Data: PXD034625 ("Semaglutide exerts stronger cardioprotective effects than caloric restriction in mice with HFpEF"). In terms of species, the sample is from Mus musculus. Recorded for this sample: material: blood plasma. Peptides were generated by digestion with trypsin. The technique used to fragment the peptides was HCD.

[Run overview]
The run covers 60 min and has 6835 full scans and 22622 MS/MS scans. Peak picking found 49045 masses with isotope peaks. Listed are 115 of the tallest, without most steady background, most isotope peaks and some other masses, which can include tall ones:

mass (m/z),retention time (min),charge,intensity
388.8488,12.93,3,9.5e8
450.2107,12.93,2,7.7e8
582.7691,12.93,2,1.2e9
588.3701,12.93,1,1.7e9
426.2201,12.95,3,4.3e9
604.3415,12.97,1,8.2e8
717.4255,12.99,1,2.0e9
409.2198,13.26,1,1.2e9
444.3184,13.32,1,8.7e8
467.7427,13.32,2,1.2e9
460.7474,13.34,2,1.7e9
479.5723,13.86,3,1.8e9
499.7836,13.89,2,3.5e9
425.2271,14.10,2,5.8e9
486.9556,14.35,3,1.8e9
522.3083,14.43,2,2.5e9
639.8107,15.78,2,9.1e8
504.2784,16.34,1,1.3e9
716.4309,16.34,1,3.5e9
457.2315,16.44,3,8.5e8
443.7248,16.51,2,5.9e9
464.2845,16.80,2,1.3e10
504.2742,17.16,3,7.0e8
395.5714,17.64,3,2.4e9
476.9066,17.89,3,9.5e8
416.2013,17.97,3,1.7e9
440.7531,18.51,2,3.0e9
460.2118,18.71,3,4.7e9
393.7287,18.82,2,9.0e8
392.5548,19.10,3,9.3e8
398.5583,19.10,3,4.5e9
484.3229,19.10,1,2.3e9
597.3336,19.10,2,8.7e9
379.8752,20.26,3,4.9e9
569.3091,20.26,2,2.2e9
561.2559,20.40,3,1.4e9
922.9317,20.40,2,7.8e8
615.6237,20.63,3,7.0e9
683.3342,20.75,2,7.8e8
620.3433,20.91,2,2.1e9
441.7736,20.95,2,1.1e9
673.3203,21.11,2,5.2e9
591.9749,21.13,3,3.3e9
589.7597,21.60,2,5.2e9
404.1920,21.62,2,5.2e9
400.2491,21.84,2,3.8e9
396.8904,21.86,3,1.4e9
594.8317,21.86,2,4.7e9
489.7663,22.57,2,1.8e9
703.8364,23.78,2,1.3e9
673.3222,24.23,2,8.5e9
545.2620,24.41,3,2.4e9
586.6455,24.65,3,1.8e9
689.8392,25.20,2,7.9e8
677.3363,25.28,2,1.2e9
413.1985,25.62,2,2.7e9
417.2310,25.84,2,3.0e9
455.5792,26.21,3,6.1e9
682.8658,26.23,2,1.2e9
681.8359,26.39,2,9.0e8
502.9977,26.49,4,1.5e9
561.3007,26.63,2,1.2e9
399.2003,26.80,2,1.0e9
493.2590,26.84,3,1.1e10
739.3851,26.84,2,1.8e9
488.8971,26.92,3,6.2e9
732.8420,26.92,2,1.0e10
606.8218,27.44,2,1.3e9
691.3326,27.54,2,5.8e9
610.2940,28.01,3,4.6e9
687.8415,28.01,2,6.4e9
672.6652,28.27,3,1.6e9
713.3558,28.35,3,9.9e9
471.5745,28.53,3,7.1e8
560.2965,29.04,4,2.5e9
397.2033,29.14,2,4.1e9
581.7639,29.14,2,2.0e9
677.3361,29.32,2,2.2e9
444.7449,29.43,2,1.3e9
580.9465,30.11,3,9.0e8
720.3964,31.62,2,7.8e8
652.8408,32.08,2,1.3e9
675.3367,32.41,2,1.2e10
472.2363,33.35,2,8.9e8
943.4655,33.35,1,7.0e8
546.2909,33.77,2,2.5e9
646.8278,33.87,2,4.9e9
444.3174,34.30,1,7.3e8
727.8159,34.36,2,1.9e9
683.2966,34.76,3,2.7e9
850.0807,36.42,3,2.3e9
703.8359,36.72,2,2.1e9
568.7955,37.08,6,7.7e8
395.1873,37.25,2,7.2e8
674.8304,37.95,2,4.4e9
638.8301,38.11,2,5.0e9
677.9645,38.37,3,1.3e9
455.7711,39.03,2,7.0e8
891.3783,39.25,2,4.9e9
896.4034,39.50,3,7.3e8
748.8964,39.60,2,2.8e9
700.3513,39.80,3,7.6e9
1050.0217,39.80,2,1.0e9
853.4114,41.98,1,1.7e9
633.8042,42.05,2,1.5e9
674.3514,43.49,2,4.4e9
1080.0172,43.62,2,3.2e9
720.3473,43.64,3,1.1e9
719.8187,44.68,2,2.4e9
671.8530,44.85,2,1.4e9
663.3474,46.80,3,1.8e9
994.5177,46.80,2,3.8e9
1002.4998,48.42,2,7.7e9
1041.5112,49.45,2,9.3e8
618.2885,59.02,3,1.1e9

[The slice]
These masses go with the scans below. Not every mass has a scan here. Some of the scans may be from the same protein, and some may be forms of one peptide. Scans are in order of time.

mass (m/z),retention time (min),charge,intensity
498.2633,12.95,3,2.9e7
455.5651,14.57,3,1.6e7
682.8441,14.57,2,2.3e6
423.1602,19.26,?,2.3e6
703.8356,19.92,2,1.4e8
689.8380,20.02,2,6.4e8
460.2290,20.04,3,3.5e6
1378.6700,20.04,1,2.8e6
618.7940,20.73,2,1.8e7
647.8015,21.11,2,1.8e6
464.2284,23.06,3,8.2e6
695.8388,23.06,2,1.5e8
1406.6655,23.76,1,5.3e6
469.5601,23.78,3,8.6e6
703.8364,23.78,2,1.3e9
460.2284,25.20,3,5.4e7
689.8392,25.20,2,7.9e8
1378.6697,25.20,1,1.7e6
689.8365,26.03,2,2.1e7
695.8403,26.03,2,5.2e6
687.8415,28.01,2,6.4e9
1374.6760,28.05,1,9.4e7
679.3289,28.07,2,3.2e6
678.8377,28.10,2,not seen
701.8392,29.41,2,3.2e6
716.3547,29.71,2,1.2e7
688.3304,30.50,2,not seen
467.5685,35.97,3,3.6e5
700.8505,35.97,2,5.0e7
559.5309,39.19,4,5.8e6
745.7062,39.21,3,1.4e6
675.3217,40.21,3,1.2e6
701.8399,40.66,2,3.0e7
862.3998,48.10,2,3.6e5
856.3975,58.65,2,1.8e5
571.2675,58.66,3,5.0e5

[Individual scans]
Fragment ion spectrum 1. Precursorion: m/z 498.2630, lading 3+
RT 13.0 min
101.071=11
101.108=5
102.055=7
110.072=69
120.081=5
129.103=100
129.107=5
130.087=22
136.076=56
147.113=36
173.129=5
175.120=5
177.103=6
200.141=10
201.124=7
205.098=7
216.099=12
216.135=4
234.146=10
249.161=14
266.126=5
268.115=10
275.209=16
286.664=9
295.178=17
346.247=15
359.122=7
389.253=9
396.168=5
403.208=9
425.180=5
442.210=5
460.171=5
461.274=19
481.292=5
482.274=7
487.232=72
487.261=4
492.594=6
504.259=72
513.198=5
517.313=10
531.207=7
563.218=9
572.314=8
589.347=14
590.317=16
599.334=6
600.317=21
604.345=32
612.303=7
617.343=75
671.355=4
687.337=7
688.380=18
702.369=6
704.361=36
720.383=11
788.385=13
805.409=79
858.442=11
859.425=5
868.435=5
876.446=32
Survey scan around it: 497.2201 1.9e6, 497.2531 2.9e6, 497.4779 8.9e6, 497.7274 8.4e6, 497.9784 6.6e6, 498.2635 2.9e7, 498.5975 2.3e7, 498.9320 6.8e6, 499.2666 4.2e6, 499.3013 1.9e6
Matched peaks:
  147.113 y1 +K
  275.209 y2 +K
  346.247 y3 +A
  461.274 y4 +D
  590.317 y5 +E
  704.361 y6 +N
  805.409 y7 +T
  403.208 y7^2+
  876.446 y8 +A
  504.259 b5
  617.343 b6 +I
  688.380 b7 +A
  129.103 y1-H2O
  130.087 y1-NH3
  687.337 y6-NH3
  788.385 y7-NH3
  858.442 y8-H2O
  859.425 y8-NH3
  487.232 b5-NH3
  599.334 b6-H2O
  600.317 b6-NH3
  671.355 b7-NH3
  101.108 a1
  589.347 a6
  492.594 precursor-NH3^3+
  177.103 internal-GF-CO
  200.141 internal-AK
  205.098 internal-GF
  216.099 internal-TN
  359.122 internal-NED
  460.171 internal-TNED
  102.055 immonium E
  120.081 immonium F
ID: KGFGNIATNEDAKK
Confidence: confident
Source protein: Fibrinogen beta chain (Fgb, Q8K0E8)

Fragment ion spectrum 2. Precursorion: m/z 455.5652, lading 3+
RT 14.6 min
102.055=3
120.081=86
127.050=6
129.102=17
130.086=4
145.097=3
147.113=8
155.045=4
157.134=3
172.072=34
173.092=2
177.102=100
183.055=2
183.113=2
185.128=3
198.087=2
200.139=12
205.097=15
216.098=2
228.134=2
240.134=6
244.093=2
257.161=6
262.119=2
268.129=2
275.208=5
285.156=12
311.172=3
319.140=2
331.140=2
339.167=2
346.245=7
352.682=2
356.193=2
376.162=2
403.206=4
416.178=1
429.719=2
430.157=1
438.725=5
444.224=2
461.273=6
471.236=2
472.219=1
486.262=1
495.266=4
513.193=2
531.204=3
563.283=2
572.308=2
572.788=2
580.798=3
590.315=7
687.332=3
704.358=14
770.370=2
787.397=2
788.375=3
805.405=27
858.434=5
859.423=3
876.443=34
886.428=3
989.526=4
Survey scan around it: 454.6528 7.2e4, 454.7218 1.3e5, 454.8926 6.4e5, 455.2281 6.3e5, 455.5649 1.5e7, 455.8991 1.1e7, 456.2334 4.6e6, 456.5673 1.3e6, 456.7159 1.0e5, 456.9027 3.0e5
Against scan 1, this peptide measures about 128.09 Da lighter. Recurring here: that scan's y2, y3, y4, y5, y6, y7, y7^2+ and y8. Shifted by that mass: scan 1's b5 to 376.162 (b4 here).
Matched peaks:
  147.113 y1 +K
  275.208 y2 +K
  346.245 y3 +A
  461.273 y4 +D
  590.315 y5 +E
  704.358 y6 +N
  352.682 y6^2+
  805.405 y7 +T
  403.206 y7^2+
  876.443 y8 +A
  438.725 y8^2+
  989.526 y9 +I
  495.266 y9^2+
  580.798 y11^2+ +GN
  205.097 b2 +GF
  262.119 b3 +G
  376.162 b4 +N
  129.102 y1-H2O
  130.086 y1-NH3
  572.308 y5-H2O
  687.332 y6-NH3
  787.397 y7-H2O
  788.375 y7-NH3
  858.434 y8-H2O
  859.423 y8-NH3
  429.719 y8-H2O^2+
  486.262 y9-H2O^2+
  471.236 b5-H2O
  472.219 b5-NH3
  177.102 a2
  145.097 internal-AT-CO
  157.134 internal-IA-CO
  172.072 internal-GN
  173.092 internal-AT
  185.128 internal-IA
  198.087 internal-TN-H2O
  200.139 internal-AK
  216.098 internal-TN
  228.134 internal-NI
  244.093 internal-NE
  285.156 internal-GNI
  319.140 internal-FGN
  356.193 internal-GNIA
  416.178 internal-ATNE
  430.157 internal-NEDA
  102.055 immonium E
  120.081 immonium F
ID: GFGNIATNEDAKK
Confidence: confident
Source protein: Fibrinogen beta chain (Fgb, Q8K0E8)

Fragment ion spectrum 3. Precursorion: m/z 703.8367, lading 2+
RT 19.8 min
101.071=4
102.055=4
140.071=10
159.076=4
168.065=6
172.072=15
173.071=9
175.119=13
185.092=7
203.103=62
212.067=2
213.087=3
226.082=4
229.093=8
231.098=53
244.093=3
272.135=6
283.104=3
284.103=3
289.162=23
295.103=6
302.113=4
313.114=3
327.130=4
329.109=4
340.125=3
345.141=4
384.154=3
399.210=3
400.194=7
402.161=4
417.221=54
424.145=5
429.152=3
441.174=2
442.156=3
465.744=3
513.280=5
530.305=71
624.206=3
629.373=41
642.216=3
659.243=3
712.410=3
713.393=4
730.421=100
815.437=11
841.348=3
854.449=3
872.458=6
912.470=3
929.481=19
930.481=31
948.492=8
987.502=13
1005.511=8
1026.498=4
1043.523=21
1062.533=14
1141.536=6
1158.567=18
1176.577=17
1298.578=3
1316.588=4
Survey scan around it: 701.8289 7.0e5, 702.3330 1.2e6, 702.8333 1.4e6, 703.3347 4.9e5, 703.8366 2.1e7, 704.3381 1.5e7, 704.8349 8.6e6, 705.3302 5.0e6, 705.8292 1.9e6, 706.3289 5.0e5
Matched peaks:
  175.119 y1 +R
  289.162 y2 +N
  417.221 y3 +Q
  530.305 y4 +I
  629.373 y5 +V
  730.421 y6 +T
  948.492 y7 +W(diox)
  1005.511 y8 +G
  1062.533 y9 +G
  1176.577 y10 +N
  231.098 b2 +TE
  345.141 b3 +N
  402.161 b4 +G
  272.135 y2-NH3
  399.210 y3-H2O
  400.194 y3-NH3
  513.280 y4-NH3
  712.410 y6-H2O
  713.393 y6-NH3
  930.481 y7-H2O
  465.744 y7-H2O^2+
  987.502 y8-H2O
  1158.567 y10-H2O
  213.087 b2-H2O
  327.130 b3-H2O
  384.154 b4-H2O
  441.174 b5-H2O
  442.156 b5-NH3
  659.243 b6-H2O
  203.103 a2
  172.072 internal-NG
  226.082 internal-EN-H2O
  229.093 internal-NGG
  244.093 internal-EN
  101.071 immonium Q
  102.055 immonium E
ID: TENGGW(diox)TVIQNR
Confidence: probable
Source protein: Fibrinogen beta chain (Fgb, Q8K0E8)

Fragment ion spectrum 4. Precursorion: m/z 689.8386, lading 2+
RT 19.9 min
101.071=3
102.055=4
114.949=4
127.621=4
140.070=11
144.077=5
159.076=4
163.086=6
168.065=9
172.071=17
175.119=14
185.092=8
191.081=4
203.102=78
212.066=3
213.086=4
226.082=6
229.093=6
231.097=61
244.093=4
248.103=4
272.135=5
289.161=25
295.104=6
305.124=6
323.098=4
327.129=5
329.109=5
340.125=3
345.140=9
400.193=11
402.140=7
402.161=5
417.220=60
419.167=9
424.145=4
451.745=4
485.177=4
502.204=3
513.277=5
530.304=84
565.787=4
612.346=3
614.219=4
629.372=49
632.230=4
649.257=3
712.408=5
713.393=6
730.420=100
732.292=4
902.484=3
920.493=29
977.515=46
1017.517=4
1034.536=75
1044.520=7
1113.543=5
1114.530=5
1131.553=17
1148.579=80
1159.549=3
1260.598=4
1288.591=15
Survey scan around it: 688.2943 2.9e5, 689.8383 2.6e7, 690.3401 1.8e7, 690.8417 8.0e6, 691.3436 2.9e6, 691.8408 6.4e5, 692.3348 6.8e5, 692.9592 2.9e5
Against scan 3, the neutral mass is about 28.00 Da lighter. The peaks in common include scan 3's b3, b4, y1, y2, y3, y4, y5 and y6. Shifted by that mass: that scan's y7 to 920.493, y8 to 977.515, y9 to 1034.536, y10 to 1148.579.
Matched peaks:
  175.119 y1 +R
  289.161 y2 +N
  417.220 y3 +Q
  530.304 y4 +I
  629.372 y5 +V
  730.420 y6 +T
  920.493 y7 +W(kyn)
  977.515 y8 +G
  1034.536 y9 +G
  1148.579 y10 +N
  231.097 b2 +TE
  345.140 b3 +N
  402.161 b4 +G
  649.257 b6 +GW(kyn)
  272.135 y2-NH3
  400.193 y3-NH3
  513.277 y4-NH3
  612.346 y5-NH3
  712.408 y6-H2O
  713.393 y6-NH3
  902.484 y7-H2O
  451.745 y7-H2O^2+
  1017.517 y9-NH3
  1131.553 y10-NH3
  565.787 y10-H2O^2+
  1260.598 y11-NH3
  213.086 b2-H2O
  327.129 b3-H2O
  632.230 b6-NH3
  732.292 b7-H2O
  203.102 a2
  144.077 internal-NG-CO
  172.071 internal-NG
  226.082 internal-EN-H2O
  229.093 internal-NGG
  244.093 internal-EN
  248.103 internal-GW(kyn)
  305.124 internal-GGW(kyn)
  419.167 internal-NGGW(kyn)
  101.071 immonium Q
  102.055 immonium E
ID: TENGGW(kyn)TVIQNR
Confidence: probable
Source protein: Fibrinogen beta chain (Fgb, Q8K0E8)

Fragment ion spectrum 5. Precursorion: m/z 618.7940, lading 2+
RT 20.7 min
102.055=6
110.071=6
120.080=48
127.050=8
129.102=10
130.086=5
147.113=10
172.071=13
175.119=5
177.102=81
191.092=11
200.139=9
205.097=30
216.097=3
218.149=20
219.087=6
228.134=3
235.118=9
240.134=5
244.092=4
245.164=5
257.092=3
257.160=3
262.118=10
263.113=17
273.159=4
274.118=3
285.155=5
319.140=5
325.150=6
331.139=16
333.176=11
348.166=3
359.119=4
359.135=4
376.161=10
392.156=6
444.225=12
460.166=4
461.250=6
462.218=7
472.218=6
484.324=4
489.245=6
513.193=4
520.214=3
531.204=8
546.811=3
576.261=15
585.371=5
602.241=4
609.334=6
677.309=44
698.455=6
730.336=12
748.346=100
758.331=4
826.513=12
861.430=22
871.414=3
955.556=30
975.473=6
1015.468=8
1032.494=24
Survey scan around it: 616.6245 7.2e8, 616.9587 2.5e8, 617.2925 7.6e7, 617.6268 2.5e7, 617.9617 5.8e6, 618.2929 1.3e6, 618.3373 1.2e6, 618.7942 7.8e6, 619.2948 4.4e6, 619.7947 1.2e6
Against scan 2, the neutral mass is about 128.10 Da lighter. Shared peaks include that scan's b2, b3, b4 and y1. Shifted by that mass: scan 2's y3 to 218.149 (y2 here), y4 to 333.176 (y3 here), y5 to 462.218 (y4 here), y6 to 576.261 (y5 here), y7 to 677.309 (y6 here).
Matched peaks:
  147.113 y1 +K
  218.149 y2 +A
  333.176 y3 +D
  462.218 y4 +E
  576.261 y5 +N
  677.309 y6 +T
  748.346 y7 +A
  861.430 y8 +I
  975.473 y9 +N
  1032.494 y10 +G
  205.097 b2 +GF
  262.118 b3 +G
  376.161 b4 +N
  489.245 b5 +I
  129.102 y1-H2O
  130.086 y1-NH3
  200.139 y2-H2O
  730.336 y7-H2O
  1015.468 y10-NH3
  359.135 b4-NH3
  472.218 b5-NH3
  177.102 a2
  348.166 a4
  461.250 a5
  172.071 internal-GN
  216.097 internal-TN
  228.134 internal-NI
  244.092 internal-NE
  285.155 internal-GNI
  319.140 internal-FGN
  359.119 internal-NED
  460.166 internal-TNED
  102.055 immonium E
  120.080 immonium F
ID: GFGNIATNEDAK
Confidence: confident
Source protein: Fibrinogen beta chain (Fgb, Q8K0E8)

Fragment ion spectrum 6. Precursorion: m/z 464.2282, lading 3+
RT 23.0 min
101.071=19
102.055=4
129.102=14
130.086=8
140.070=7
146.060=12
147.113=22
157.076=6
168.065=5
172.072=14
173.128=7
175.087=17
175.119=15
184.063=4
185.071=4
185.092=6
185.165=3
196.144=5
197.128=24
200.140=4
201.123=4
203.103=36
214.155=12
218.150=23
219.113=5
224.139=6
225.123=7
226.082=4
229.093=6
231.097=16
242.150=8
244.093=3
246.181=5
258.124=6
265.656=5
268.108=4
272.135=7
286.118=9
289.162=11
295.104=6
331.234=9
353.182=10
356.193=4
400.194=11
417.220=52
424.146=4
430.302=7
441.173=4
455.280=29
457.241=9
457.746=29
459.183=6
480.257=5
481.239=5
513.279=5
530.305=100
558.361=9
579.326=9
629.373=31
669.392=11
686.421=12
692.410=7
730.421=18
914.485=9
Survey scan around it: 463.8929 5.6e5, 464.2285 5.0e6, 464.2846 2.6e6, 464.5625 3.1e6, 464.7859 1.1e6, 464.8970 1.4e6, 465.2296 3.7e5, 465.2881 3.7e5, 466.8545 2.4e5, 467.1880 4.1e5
Compared with scan 4, this peptide measures about 12.00 Da heavier. Shared peaks include scan 4's b2, y1, y2, y3, y4, y5 and y6.
Matched peaks:
  175.119 y1 +R
  289.162 y2 +N
  417.220 y3 +Q
  530.305 y4 +I
  265.656 y4^2+
  629.373 y5 +V
  730.421 y6 +T
  231.097 b2 +TE
  459.183 b5 +NGG
  272.135 y2-NH3
  400.194 y3-NH3
  513.279 y4-NH3
  914.485 y7-H2O
  457.746 y7-H2O^2+
  441.173 b5-H2O
  203.103 a2
  172.072 internal-NG
  173.128 internal-TV-CO
  201.123 internal-TV
  214.155 internal-IQ-CO
  226.082 internal-EN-H2O
  229.093 internal-NGG
  242.150 internal-IQ
  244.093 internal-EN
  356.193 internal-IQN
  101.071 immonium Q
  102.055 immonium E
ID: TENGGW(ox)TVIQNR
Confidence: probable
Source protein: Fibrinogen beta chain (Fgb, Q8K0E8)

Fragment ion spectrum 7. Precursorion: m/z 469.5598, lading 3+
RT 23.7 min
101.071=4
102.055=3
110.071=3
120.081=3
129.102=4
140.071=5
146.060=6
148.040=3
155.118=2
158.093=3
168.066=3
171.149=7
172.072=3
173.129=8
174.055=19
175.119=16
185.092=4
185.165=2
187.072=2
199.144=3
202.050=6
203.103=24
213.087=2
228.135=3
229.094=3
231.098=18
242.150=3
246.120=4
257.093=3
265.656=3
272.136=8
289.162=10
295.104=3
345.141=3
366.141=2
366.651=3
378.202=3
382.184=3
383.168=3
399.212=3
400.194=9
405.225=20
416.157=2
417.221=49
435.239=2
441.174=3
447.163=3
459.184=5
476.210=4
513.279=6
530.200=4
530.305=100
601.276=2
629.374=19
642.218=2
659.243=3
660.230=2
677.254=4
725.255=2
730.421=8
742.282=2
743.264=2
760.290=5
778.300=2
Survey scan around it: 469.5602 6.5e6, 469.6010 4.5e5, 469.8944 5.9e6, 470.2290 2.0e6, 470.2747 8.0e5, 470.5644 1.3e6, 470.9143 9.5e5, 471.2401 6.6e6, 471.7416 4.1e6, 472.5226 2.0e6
Same neutral mass as scan 3, at another charge, but 4 min later. Shared peaks include that scan's b2, b3, y1, y2, y3, y4, y5 and y6.
Matched peaks:
  175.119 y1 +R
  289.162 y2 +N
  417.221 y3 +Q
  530.305 y4 +I
  265.656 y4^2+
  629.374 y5 +V
  730.421 y6 +T
  231.098 b2 +TE
  345.141 b3 +N
  459.184 b5 +GG
  677.254 b6 +W(diox)
  778.300 b7 +T
  158.093 y1-NH3
  272.136 y2-NH3
  399.212 y3-H2O
  400.194 y3-NH3
  513.279 y4-NH3
  213.087 b2-H2O
  441.174 b5-H2O
  659.243 b6-H2O
  660.230 b6-NH3
  760.290 b7-H2O
  203.103 a2
  172.072 internal-NG
  229.094 internal-NGG
  242.150 internal-IQ
  447.163 internal-NGGW(diox)
  101.071 immonium Q
  102.055 immonium E
ID: TENGGW(diox)TVIQNR
Confidence: probable
Source protein: Fibrinogen beta chain (Fgb, Q8K0E8)

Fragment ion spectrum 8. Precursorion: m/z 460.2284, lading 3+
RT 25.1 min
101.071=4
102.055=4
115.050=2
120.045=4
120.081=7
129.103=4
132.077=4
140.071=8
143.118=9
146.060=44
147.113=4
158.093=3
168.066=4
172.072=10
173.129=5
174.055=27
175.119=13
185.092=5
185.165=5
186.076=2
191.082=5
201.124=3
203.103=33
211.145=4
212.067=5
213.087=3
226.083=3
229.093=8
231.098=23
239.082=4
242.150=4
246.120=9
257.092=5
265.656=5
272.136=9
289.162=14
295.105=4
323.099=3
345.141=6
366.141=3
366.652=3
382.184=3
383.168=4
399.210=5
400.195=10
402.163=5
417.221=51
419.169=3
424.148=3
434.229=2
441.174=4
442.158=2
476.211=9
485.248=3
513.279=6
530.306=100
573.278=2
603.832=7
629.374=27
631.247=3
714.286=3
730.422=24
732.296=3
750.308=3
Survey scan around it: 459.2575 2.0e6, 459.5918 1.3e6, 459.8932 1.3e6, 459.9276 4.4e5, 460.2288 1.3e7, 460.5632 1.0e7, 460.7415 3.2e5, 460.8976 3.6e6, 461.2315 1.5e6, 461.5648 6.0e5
The same neutral mass as scan 4, in a different charge state, but 5 min later. The peaks in common include that scan's b3, b4, y1, y2, y3, y4, y5 and y6.
Matched peaks:
  175.119 y1 +R
  289.162 y2 +N
  417.221 y3 +Q
  530.306 y4 +I
  265.656 y4^2+
  629.374 y5 +V
  730.422 y6 +T
  231.098 b2 +TE
  345.141 b3 +N
  402.163 b4 +G
  750.308 b7 +GW(kyn)T
  158.093 y1-NH3
  272.136 y2-NH3
  399.210 y3-H2O
  400.195 y3-NH3
  513.279 y4-NH3
  213.087 b2-H2O
  441.174 b5-H2O
  442.158 b5-NH3
  631.247 b6-H2O
  732.296 b7-H2O
  203.103 a2
  115.050 internal-GG
  172.072 internal-NG
  173.129 internal-TV-CO
  201.124 internal-TV
  229.093 internal-NGG
  242.150 internal-IQ
  419.169 internal-NGGW(kyn)
  101.071 immonium Q
  102.055 immonium E
ID: TENGGW(kyn)TVIQNR
Confidence: probable
Source protein: Fibrinogen beta chain (Fgb, Q8K0E8)

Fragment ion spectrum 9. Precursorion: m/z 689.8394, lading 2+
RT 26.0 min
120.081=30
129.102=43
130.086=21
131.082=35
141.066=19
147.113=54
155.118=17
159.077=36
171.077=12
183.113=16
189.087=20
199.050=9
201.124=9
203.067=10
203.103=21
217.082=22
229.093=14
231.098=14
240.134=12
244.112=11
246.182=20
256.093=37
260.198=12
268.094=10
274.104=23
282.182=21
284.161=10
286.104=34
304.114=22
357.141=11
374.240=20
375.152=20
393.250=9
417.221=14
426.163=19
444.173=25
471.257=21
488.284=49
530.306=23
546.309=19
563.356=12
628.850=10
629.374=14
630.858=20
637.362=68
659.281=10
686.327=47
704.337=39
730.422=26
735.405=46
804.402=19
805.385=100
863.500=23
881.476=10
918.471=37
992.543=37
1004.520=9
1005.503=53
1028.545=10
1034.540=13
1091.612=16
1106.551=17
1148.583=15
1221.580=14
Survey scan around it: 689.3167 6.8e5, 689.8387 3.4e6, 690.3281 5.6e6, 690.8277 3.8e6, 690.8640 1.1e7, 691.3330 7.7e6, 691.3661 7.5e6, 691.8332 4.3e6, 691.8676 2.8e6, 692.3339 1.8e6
Matched peaks:
  417.221 y3 +QNR
  530.306 y4 +I
  629.374 y5 +V
  730.422 y6 +T
  1034.540 y9 +GGW(kyn)
  1148.583 y10 +N
  231.098 b2 +TE
  203.103 a2
ID: TENGGW(kyn)TVIQNR
Confidence: possible
Source protein: Fibrinogen beta chain (Fgb, Q8K0E8), if the peptide is right

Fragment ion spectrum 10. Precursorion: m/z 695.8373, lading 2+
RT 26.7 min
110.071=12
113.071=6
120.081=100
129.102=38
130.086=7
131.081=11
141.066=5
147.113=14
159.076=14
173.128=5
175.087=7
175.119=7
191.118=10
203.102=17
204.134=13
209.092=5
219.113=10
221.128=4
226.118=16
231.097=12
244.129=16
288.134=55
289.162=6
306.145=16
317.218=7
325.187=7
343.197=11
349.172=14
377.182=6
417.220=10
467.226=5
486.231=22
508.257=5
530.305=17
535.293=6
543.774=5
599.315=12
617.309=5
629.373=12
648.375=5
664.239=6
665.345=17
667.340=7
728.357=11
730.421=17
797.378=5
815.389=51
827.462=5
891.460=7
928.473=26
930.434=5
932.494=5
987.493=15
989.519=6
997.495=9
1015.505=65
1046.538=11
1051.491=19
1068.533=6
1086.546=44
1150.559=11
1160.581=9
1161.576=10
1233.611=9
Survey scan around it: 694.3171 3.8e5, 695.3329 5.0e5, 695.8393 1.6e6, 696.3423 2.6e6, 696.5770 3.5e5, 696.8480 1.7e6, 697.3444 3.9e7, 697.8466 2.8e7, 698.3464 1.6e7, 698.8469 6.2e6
Matched peaks:
  175.119 y1 +R
  289.162 y2 +N
  417.220 y3 +Q
  530.305 y4 +I
  629.373 y5 +V
  730.421 y6 +T
  932.494 y7 +W(ox)
  989.519 y8 +G
  1046.538 y9 +G
  1160.581 y10 +N
  231.097 b2 +TE
  203.102 a2
  1161.576 y10 13C
ID: TENGGW(ox)TVIQNR
Confidence: possible
Source protein: Fibrinogen beta chain (Fgb, Q8K0E8), if the peptide is right

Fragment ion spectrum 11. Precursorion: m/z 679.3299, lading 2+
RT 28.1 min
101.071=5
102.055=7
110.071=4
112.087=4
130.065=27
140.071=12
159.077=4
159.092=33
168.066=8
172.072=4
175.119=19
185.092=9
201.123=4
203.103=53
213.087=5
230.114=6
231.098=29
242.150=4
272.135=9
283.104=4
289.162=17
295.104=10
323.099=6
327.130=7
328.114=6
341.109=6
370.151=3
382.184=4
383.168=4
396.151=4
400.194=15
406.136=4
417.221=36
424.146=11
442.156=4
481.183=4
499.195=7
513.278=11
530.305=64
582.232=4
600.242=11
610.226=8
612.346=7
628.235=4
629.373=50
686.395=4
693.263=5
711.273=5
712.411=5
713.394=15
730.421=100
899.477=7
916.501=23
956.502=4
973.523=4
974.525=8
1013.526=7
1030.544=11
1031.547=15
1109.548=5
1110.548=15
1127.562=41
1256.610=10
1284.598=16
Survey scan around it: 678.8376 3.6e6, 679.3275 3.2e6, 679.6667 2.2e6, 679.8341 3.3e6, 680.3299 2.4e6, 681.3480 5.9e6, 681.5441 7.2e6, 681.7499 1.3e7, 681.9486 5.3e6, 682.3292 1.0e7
Against scan 4, the neutral mass is about 21.02 Da lighter. Recurring here: scan 4's b2, y1, y2, y3, y4, y5 and y6. Shifted by that mass: that scan's b6 to 628.235, y10 to 1127.562.
Matched peaks:
  175.119 y1 +R
  289.162 y2 +N
  417.221 y3 +Q
  530.305 y4 +I
  629.373 y5 +V
  730.421 y6 +T
  916.501 y7 +W
  973.523 y8 +G
  1030.544 y9 +G
  1127.562 y10 +N(-nh3)
  1256.610 y11 +E
  231.098 b2 +TE
  328.114 b3 +N(-nh3)
  442.156 b5 +GG
  628.235 b6 +W
  272.135 y2-NH3
  400.194 y3-NH3
  513.278 y4-NH3
  612.346 y5-NH3
  712.411 y6-H2O
  713.394 y6-NH3
  899.477 y7-NH3
  956.502 y8-NH3
  1013.526 y9-NH3
  1109.548 y10-H2O
  213.087 b2-H2O
  424.146 b5-H2O
  610.226 b6-H2O
  711.273 b7-H2O
  203.103 a2
  600.242 a6
  201.123 internal-TV
  242.150 internal-IQ
  341.109 internal-EN(-nh3)GG
  101.071 immonium Q
  102.055 immonium E
  112.087 immonium R-NH3
  159.092 immonium W
ID: TEN(-nh3)GGWTVIQNR
Confidence: probable
Source protein: Fibrinogen beta chain (Fgb, Q8K0E8)

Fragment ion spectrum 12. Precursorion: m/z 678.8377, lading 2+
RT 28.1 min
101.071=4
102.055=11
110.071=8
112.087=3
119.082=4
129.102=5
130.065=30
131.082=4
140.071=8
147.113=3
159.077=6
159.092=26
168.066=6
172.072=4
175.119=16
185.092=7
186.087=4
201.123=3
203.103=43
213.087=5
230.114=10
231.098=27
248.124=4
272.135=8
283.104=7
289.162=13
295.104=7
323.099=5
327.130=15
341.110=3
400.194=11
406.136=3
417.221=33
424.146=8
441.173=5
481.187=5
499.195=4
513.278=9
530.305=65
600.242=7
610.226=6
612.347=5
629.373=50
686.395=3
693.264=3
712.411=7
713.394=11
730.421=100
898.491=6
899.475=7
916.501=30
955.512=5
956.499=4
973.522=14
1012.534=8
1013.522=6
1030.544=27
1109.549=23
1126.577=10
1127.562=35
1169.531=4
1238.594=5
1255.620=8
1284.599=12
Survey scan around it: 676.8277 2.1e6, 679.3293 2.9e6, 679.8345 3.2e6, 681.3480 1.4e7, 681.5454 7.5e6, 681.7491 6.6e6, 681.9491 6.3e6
Matched peaks: nothing assigned
ID: unidentified

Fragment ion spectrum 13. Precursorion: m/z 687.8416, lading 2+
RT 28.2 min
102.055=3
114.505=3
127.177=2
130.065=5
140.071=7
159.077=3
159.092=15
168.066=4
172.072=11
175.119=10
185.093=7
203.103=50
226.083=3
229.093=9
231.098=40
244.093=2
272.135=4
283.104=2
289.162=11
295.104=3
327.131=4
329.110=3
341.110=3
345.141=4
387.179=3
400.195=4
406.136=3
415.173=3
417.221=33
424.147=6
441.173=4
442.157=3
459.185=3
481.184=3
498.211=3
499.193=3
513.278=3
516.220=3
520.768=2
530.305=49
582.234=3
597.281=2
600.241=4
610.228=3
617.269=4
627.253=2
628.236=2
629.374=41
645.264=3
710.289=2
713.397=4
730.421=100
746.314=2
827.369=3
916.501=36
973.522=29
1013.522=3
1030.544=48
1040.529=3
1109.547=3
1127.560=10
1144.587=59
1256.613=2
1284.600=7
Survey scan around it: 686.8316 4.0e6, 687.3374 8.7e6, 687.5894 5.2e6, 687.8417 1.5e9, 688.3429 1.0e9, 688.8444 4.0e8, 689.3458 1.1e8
Against scan 4, the neutral mass is about 3.99 Da lighter. Recurring here: scan 4's b2, b3, y1, y2, y3, y4, y5 and y6. Moved by the same mass: scan 4's b6 to 645.264, y7 to 916.501, y8 to 973.522, y9 to 1030.544, y10 to 1144.587.
Matched peaks:
  175.119 y1 +R
  289.162 y2 +N
  417.221 y3 +Q
  530.305 y4 +I
  629.374 y5 +V
  730.421 y6 +T
  916.501 y7 +W
  973.522 y8 +G
  1030.544 y9 +G
  1144.587 y10 +N
  231.098 b2 +TE
  345.141 b3 +N
  459.185 b5 +GG
  645.264 b6 +W
  746.314 b7 +T
  272.135 y2-NH3
  400.195 y3-NH3
  513.278 y4-NH3
  713.397 y6-NH3
  1013.522 y9-NH3
  1127.560 y10-NH3
  1256.613 y11-NH3
  327.131 b3-H2O
  441.173 b5-H2O
  442.157 b5-NH3
  627.253 b6-H2O
  628.236 b6-NH3
  827.369 b8-H2O
  203.103 a2
  617.269 a6
  172.072 internal-NG
  226.083 internal-EN-H2O
  229.093 internal-NGG
  244.093 internal-EN
  415.173 internal-NGGW
  102.055 immonium E
  159.092 immonium W
ID: TENGGWTVIQNR
Confidence: confident
Source protein: Fibrinogen beta chain (Fgb, Q8K0E8)

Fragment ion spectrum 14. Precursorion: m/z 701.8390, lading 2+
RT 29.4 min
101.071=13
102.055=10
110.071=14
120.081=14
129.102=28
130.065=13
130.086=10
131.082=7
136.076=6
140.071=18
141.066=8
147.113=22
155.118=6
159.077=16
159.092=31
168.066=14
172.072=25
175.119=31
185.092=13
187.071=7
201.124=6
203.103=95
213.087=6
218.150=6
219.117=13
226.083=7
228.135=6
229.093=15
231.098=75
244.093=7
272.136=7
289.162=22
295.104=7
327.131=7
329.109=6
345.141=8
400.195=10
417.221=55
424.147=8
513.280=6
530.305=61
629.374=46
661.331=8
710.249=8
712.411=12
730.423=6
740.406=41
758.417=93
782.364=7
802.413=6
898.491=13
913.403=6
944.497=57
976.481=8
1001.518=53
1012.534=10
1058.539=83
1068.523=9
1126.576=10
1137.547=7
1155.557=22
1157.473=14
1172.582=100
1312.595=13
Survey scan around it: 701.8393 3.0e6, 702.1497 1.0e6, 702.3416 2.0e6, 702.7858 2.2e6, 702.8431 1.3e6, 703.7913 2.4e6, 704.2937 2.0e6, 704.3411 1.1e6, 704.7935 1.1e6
Compared with scan 13, the neutral mass is about 27.99 Da heavier. Recurring here: that scan's b2, b3, y1, y2, y3, y4 and y5. Moved by the same mass: that scan's y6 to 758.417, y7 to 944.497, y8 to 1001.518, y9 to 1058.539, y10 to 1172.582.
Matched peaks:
  175.119 y1 +R
  289.162 y2 +N
  417.221 y3 +Q
  530.305 y4 +I
  629.374 y5 +V
  758.417 y6 +T(fo)
  944.497 y7 +W
  1001.518 y8 +G
  1058.539 y9 +G
  1172.582 y10 +N
  231.098 b2 +TE
  345.141 b3 +N
  272.136 y2-NH3
  400.195 y3-NH3
  513.280 y4-NH3
  740.406 y6-H2O
  1155.557 y10-NH3
  213.087 b2-H2O
  327.131 b3-H2O
  203.103 a2
  172.072 internal-NG
  226.083 internal-EN-H2O
  229.093 internal-NGG
  244.093 internal-EN
  101.071 immonium Q
  102.055 immonium E
  159.092 immonium W
ID: TENGGWT(fo)VIQNR
Confidence: probable
Source protein: Fibrinogen beta chain (Fgb, Q8K0E8)

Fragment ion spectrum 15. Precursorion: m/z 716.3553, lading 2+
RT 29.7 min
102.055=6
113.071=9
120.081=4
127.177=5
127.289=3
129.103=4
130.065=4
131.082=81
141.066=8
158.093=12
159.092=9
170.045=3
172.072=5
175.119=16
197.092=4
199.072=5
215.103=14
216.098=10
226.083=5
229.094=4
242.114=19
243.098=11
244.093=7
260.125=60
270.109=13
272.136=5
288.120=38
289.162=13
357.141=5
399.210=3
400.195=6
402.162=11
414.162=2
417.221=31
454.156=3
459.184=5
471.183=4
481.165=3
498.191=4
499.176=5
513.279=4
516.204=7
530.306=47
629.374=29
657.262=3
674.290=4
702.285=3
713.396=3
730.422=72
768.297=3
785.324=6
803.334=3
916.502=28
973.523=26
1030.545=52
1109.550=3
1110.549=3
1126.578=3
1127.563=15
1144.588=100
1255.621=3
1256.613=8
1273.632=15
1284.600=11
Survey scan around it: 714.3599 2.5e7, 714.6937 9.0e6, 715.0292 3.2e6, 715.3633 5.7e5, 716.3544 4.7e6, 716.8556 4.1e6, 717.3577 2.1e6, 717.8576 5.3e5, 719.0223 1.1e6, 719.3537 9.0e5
Against scan 13, the neutral mass is about 57.03 Da heavier. The peaks in common include scan 13's y3, y4, y5, y6, y7, y8, y9 and y10. Shifted by that mass: that scan's b2 to 288.120, b3 to 402.162, b5 to 516.204, b6 to 702.285, b7 to 803.334.
Matched peaks:
  175.119 y1 +R
  289.162 y2 +N
  417.221 y3 +Q
  530.306 y4 +I
  629.374 y5 +V
  730.422 y6 +T
  916.502 y7 +W
  973.523 y8 +G
  1030.545 y9 +G
  1144.588 y10 +N
  1273.632 y11 +E
  288.120 b2 +(cam)-TE
  402.162 b3 +N
  459.184 b4 +G
  516.204 b5 +G
  702.285 b6 +W
  803.334 b7 +T
  158.093 y1-NH3
  272.136 y2-NH3
  399.210 y3-H2O
  400.195 y3-NH3
  513.279 y4-NH3
  713.396 y6-NH3
  1126.578 y10-H2O
  1127.563 y10-NH3
  1255.621 y11-H2O
  1256.613 y11-NH3
  270.109 b2-H2O
  498.191 b5-H2O
  499.176 b5-NH3
  785.324 b7-H2O
  131.082 a1
  260.125 a2
  674.290 a6
  172.072 internal-NG
  216.098 internal-EN-CO
  226.083 internal-EN-H2O
  229.094 internal-NGG
  244.093 internal-EN
  102.055 immonium E
  159.092 immonium W
ID: (cam)-TENGGWTVIQNR
Confidence: likely
Source protein: Fibrinogen beta chain (Fgb, Q8K0E8), if the peptide is right

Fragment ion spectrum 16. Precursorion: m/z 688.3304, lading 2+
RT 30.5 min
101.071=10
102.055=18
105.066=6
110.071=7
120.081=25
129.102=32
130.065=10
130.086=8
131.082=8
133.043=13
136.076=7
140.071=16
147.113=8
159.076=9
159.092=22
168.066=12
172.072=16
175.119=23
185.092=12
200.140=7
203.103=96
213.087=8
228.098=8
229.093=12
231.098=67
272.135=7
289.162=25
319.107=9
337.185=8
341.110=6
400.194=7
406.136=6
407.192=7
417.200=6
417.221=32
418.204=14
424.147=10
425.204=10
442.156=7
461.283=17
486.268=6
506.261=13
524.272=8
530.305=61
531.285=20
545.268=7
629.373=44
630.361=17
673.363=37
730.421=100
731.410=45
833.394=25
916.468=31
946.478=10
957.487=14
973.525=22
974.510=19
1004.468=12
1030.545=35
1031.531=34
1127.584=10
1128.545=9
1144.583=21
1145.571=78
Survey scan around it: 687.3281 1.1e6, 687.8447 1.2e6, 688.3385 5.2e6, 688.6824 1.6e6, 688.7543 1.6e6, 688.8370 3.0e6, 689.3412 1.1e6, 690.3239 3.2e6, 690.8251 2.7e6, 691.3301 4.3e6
Relative to scan 13, this peptide measures about 0.98 Da heavier. The peaks in common include scan 13's y1, y2, y3, y4, y5, y6, y8 and y9. Shifted by that mass: that scan's y10 to 1145.571.
Matched peaks:
  175.119 y1 +R
  289.162 y2 +N
  417.221 y3 +Q
  530.305 y4 +I
  629.373 y5 +V
  730.421 y6 +T
  973.525 y8 +GW
  1030.545 y9 +G
  1145.571 y10 +N(deam)
  231.098 b2 +TE
  272.135 y2-NH3
  400.194 y3-NH3
  1128.545 y10-NH3
  213.087 b2-H2O
  442.156 b5-H2O
  203.103 a2
  101.071 immonium Q
  102.055 immonium E
  159.092 immonium W
ID: TEN(deam)GGWTVIQNR
Confidence: confident
Source protein: Fibrinogen beta chain (Fgb, Q8K0E8)

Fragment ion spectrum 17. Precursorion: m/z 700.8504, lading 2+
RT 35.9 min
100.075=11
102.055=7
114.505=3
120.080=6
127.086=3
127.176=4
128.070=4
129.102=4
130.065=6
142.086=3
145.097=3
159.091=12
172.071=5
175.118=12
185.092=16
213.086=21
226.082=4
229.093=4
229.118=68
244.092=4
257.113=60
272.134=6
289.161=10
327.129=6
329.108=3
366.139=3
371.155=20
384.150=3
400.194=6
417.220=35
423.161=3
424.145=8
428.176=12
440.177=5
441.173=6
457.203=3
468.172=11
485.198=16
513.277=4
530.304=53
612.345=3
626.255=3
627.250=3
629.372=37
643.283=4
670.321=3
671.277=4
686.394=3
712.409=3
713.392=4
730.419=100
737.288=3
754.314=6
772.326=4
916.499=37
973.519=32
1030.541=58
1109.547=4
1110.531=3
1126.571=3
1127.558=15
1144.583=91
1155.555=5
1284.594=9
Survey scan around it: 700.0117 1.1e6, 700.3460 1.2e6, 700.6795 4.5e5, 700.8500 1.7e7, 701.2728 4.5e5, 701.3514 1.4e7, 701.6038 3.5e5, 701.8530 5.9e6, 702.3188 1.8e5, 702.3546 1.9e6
Against scan 13, this peptide measures about 26.02 Da heavier. Shared peaks include that scan's y3, y4, y5, y6, y7, y8, y9 and y10. Shifted by that mass: that scan's b2 to 257.113, b3 to 371.155, b5 to 485.198, b6 to 671.277, b7 to 772.326.
Matched peaks:
  175.118 y1 +R
  289.161 y2 +N
  417.220 y3 +Q
  530.304 y4 +I
  629.372 y5 +V
  730.419 y6 +T
  916.499 y7 +W
  973.519 y8 +G
  1030.541 y9 +G
  1144.583 y10 +N
  128.070 b1 +(+26)-T
  257.113 b2 +E
  371.155 b3 +N
  428.176 b4 +G
  485.198 b5 +G
  671.277 b6 +W
  772.326 b7 +T
  272.134 y2-NH3
  400.194 y3-NH3
  513.277 y4-NH3
  612.345 y5-NH3
  712.409 y6-H2O
  713.392 y6-NH3
  1126.571 y10-H2O
  1127.558 y10-NH3
  468.172 b5-NH3
  754.314 b7-H2O
  100.075 a1
  229.118 a2
  457.203 a5
  643.283 a6
  172.071 internal-NG
  226.082 internal-EN-H2O
  229.093 internal-NGG
  244.092 internal-EN
  102.055 immonium E
  159.091 immonium W
ID: (+26)-TENGGWTVIQNR
Confidence: probable
Source protein: Fibrinogen beta chain (Fgb, Q8K0E8)

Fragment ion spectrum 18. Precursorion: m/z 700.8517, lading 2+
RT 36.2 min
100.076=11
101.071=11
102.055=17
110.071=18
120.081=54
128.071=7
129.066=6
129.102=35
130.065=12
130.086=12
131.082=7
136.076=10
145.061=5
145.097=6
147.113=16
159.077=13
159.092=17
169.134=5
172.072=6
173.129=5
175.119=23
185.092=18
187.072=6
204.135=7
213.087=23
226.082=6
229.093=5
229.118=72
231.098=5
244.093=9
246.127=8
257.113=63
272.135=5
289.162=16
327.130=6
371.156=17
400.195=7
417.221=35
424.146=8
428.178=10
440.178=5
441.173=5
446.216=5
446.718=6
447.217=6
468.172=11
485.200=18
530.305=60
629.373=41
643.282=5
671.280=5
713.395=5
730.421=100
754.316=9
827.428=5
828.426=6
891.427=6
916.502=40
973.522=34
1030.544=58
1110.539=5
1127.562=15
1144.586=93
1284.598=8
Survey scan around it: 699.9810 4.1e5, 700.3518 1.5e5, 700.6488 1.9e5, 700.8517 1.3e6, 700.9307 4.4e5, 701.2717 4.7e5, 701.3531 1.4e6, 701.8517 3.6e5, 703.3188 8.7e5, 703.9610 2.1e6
The same precursor as scan 17 and at about the same time. Recurring here: that scan's y3, y4, y5, y6, y7, y8, y9 and y10.
Matched peaks:
  175.119 y1 +R
  289.162 y2 +N
  417.221 y3 +Q
  530.305 y4 +I
  629.373 y5 +V
  730.421 y6 +T
  916.502 y7 +W
  973.522 y8 +G
  1030.544 y9 +G
  1144.586 y10 +N
  128.071 b1 +(+26)-T
  257.113 b2 +E
  371.156 b3 +N
  428.178 b4 +G
  485.200 b5 +G
  671.280 b6 +W
  272.135 y2-NH3
  400.195 y3-NH3
  713.395 y6-NH3
  1127.562 y10-NH3
  468.172 b5-NH3
  754.316 b7-H2O
  100.076 a1
  229.118 a2
  643.282 a6
  172.072 internal-NG
  226.082 internal-EN-H2O
  229.093 internal-NGG
  244.093 internal-EN
  101.071 immonium Q
  102.055 immonium E
  159.092 immonium W
ID: (+26)-TENGGWTVIQNR
Confidence: likely
Source protein: Fibrinogen beta chain (Fgb, Q8K0E8), if the peptide is right

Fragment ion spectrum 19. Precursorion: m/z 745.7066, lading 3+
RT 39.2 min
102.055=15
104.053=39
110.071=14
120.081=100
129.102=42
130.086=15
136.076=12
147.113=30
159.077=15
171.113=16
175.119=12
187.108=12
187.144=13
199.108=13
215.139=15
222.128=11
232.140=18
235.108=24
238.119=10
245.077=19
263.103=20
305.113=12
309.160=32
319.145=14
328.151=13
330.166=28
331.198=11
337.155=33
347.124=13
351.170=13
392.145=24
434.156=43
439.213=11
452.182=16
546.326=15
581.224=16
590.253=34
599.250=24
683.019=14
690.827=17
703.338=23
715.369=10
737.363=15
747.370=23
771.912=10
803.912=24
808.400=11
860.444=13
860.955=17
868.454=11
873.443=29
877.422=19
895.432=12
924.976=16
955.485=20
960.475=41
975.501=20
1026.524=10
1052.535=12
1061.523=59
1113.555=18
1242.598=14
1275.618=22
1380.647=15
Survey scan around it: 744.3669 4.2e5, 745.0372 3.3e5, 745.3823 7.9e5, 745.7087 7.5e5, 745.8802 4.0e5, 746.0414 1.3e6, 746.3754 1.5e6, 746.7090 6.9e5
Matched peaks:
  147.113 y1 +K
  546.326 y5
  1380.647 y11
  690.827 y11^2+
  747.370 y12^2+ +I
  803.912 y13^2+ +L
  924.976 y15^2+ +EL
  975.501 y16^2+ +T
  683.019 y17^3+ +P
  1052.535 y18^2+ +G
  129.102 y1-H2O
  130.086 y1-NH3
  715.369 y12-CH4SO^2+
  771.912 y13-CH4SO^2+
  102.055 immonium E
  104.053 immonium M
ID: MGPTELLIEM(ox)EDWKGDKVK
Confidence: confident
Source protein: Fibrinogen beta chain (Fgb, Q8K0E8)
Likely co-fragmented peptide: ITDVTSGLLGGEDGR (2+), giving y1 175.119, b2 215.139, y2 232.140, b3 330.166, y6 590.253, y7 703.338, y9 873.443, y10 960.475, y11 1061.523, y13 1275.618

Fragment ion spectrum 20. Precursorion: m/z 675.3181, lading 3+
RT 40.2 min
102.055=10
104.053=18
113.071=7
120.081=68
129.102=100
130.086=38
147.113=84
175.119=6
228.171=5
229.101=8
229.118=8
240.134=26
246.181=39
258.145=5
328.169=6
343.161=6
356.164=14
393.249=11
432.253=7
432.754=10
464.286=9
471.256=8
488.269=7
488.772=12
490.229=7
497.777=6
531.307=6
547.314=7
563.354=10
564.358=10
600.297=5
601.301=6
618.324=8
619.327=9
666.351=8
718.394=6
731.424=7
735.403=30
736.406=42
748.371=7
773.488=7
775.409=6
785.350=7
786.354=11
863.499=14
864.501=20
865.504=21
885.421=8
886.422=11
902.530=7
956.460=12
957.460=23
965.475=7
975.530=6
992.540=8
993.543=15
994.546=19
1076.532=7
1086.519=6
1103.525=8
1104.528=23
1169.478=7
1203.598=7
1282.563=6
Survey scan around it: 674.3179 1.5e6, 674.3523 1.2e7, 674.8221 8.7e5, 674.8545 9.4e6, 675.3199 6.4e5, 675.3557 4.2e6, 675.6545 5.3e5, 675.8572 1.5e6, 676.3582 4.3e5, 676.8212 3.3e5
Matched peaks:
  147.113 y1 +K
  1169.478 y9
  1282.563 y10 +I
  129.102 y1-H2O
  130.086 y1-NH3
  102.055 immonium E
  104.053 immonium M
ID: MGPTELLIEM(ox)EDW(ox)KGDK
Confidence: unlikely
Source protein: Fibrinogen beta chain (Fgb, Q8K0E8), if the peptide is right

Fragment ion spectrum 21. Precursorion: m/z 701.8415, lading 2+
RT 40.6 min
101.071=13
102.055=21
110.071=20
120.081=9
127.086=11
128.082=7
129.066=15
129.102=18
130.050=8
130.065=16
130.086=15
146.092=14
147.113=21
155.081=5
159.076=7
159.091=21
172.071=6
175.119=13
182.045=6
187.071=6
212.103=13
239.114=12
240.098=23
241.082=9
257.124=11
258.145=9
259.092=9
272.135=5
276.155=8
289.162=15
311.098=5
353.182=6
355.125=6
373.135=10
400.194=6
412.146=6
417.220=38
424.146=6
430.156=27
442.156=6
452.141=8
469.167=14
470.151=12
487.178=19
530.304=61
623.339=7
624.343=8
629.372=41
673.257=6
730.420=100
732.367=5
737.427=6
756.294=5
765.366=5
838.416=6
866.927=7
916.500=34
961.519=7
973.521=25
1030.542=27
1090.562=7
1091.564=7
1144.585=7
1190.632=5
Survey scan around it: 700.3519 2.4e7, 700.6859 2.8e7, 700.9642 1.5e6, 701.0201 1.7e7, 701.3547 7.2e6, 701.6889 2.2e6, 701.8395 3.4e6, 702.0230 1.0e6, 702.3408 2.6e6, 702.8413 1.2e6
Same precursor as scan 14, but 11 min later. A modification may sit on another residue here, which would move the fragments between the two sites. Shared peaks include scan 14's y1, y2, y3, y4 and y5.
Matched peaks:
  175.119 y1 +R
  289.162 y2 +N
  417.220 y3 +Q
  530.304 y4 +I
  629.372 y5 +V
  730.420 y6 +T
  916.500 y7 +W
  973.521 y8 +G
  1030.542 y9 +G
  1144.585 y10 +N
  130.050 b1 +(fo)-T
  259.092 b2 +E
  373.135 b3 +N
  430.156 b4 +G
  487.178 b5 +G
  673.257 b6 +W
  272.135 y2-NH3
  400.194 y3-NH3
  241.082 b2-H2O
  355.125 b3-H2O
  412.146 b4-H2O
  469.167 b5-H2O
  470.151 b5-NH3
  756.294 b7-H2O
  102.055 a1
  172.071 internal-NG
  101.071 immonium Q
  159.091 immonium W
ID: (fo)-TENGGWTVIQNR
Confidence: probable
Close rivals: T(fo)ENGGWTVIQNR [unlikely]
Same sequence; the site is what is uncertain.
Source protein: Fibrinogen beta chain (Fgb, Q8K0E8)

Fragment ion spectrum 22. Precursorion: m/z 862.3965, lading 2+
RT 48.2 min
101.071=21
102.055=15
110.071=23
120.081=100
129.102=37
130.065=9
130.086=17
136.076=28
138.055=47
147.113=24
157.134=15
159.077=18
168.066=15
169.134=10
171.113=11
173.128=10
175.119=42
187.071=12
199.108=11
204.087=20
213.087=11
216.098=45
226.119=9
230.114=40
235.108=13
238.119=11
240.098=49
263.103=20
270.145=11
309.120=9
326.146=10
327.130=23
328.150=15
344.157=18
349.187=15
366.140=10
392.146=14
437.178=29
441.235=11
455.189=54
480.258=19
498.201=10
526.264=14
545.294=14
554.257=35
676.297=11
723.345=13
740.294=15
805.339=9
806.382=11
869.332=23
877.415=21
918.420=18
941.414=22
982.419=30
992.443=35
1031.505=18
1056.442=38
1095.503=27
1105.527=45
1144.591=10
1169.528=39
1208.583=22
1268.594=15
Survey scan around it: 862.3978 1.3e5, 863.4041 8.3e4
Matched peaks:
  147.113 y1 +K
  349.187 y2 +W(ox)
  740.294 y5 +M(ox)ED
  869.332 y6 +E
  982.419 y7 +I
  1095.503 y8 +L
  1208.583 y9 +L
  129.102 y1-H2O
  130.086 y1-NH3
  676.297 y5-CH4SO
  805.339 y6-CH4SO
  918.420 y7-CH4SO
  1031.505 y8-CH4SO
  1144.591 y9-CH4SO
  498.201 b5-H2O
  102.055 immonium E
ID: MGPTELLIEM(ox)EDW(ox)K
Confidence: possible
Source protein: Fibrinogen beta chain (Fgb, Q8K0E8), if the peptide is right

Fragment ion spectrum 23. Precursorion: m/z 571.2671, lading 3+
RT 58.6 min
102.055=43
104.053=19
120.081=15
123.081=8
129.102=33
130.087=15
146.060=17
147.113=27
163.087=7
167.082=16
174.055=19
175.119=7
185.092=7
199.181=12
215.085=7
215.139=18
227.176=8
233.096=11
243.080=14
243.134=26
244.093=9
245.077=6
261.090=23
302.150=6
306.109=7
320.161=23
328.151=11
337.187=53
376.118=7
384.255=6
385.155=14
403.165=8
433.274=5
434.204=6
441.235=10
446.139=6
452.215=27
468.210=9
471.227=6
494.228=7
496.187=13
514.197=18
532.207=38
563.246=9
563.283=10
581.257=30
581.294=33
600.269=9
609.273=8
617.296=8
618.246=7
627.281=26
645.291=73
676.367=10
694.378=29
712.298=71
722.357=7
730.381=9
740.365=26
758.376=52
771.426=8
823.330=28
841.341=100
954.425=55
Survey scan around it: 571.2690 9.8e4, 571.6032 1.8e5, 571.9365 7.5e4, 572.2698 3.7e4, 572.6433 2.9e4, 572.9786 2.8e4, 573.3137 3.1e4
Matched peaks:
  147.113 y1 +K
  337.187 y2 +W(kyn)
  452.215 y3 +D
  581.257 y4 +E
  712.298 y5 +M
  841.341 y6 +E
  954.425 y7 +I
  403.165 b4
  532.207 b5 +E
  645.291 b6 +L
  758.376 b7 +L
  129.102 y1-H2O
  130.087 y1-NH3
  320.161 y2-NH3
  434.204 y3-H2O
  563.246 y4-H2O
  823.330 y6-H2O
  385.155 b4-H2O
  468.210 b5-CH4SO
  514.197 b5-H2O
  581.294 b6-CH4SO
  627.281 b6-H2O
  694.378 b7-CH4SO
  740.365 b7-H2O
  617.296 a6
  730.381 a7
  199.181 internal-LL-CO
  215.139 internal-EL-CO
  227.176 internal-LL
  233.096 internal-EM-CO
  243.080 internal-EM-H2O
  243.134 internal-EL
  245.077 internal-ED
  261.090 internal-EM
  306.109 internal-DW(kyn)
  328.151 internal-PTE
  376.118 internal-MED
  441.235 internal-PTEL
  102.055 immonium E
  104.053 immonium M
ID: M(ox)GPTELLIEMEDW(kyn)K
Confidence: probable
Source protein: Fibrinogen beta chain (Fgb, Q8K0E8)

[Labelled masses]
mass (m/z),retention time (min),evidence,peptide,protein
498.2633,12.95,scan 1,KGFGNIATNEDAKK,Fgb
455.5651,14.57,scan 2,GFGNIATNEDAKK,Fgb
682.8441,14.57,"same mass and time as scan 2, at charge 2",GFGNIATNEDAKK,Fgb
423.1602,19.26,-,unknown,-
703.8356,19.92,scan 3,TENGGW(diox)TVIQNR,Fgb
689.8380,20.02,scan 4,TENGGW(kyn)TVIQNR,Fgb
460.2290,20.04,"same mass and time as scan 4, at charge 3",TENGGW(kyn)TVIQNR,Fgb
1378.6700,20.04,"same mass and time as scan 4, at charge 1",TENGGW(kyn)TVIQNR,Fgb
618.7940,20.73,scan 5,GFGNIATNEDAK,Fgb
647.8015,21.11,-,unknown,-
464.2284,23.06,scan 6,TENGGW(ox)TVIQNR,Fgb
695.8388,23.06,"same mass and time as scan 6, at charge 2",TENGGW(ox)TVIQNR,Fgb
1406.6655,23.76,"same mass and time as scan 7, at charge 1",TENGGW(diox)TVIQNR,Fgb
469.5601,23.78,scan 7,TENGGW(diox)TVIQNR,Fgb
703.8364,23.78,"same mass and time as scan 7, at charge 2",TENGGW(diox)TVIQNR,Fgb
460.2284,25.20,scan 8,TENGGW(kyn)TVIQNR,Fgb
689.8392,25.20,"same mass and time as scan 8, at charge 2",TENGGW(kyn)TVIQNR,Fgb
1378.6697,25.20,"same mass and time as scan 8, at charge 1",TENGGW(kyn)TVIQNR,Fgb
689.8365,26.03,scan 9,TENGGW(kyn)TVIQNR (only a guess),"Fgb, if the peptide is right"
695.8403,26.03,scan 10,TENGGW(ox)TVIQNR (only a guess),"Fgb, if the peptide is right"
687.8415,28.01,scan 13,TENGGWTVIQNR,Fgb
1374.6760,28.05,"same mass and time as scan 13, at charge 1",TENGGWTVIQNR,Fgb
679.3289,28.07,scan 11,TEN(-nh3)GGWTVIQNR,Fgb
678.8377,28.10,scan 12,unknown,-
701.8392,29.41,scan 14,TENGGWT(fo)VIQNR,Fgb
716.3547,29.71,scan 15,(cam)-TENGGWTVIQNR (uncertain),"Fgb, if the peptide is right"
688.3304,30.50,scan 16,TEN(deam)GGWTVIQNR,Fgb
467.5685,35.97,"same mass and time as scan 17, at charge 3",(+26)-TENGGWTVIQNR,Fgb
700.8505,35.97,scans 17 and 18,(+26)-TENGGWTVIQNR,Fgb
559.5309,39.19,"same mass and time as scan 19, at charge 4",MGPTELLIEM(ox)EDWKGDKVK,Fgb
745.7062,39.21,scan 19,MGPTELLIEM(ox)EDWKGDKVK,Fgb
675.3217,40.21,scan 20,MGPTELLIEM(ox)EDW(ox)KGDK (only a guess),"Fgb, if the peptide is right"
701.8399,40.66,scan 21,(fo)-TENGGWTVIQNR (site uncertain),Fgb
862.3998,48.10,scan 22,MGPTELLIEM(ox)EDW(ox)K (only a guess),"Fgb, if the peptide is right"
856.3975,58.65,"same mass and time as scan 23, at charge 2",M(ox)GPTELLIEMEDW(kyn)K,Fgb
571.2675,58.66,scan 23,M(ox)GPTELLIEMEDW(kyn)K,Fgb

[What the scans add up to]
- Scans 1, 2, 3, 4, 5, 6, 7, 8, 11, 13, 14, 16, 17, 19, 21 and 23: 6 peptides of Fibrinogen beta chain (Fgb, Q8K0E8). These scans cover residues 264-275, 291-304 and 325-343 of its 481 residues. Scans 9, 10, 15, 18, 20 and 22 may belong here too.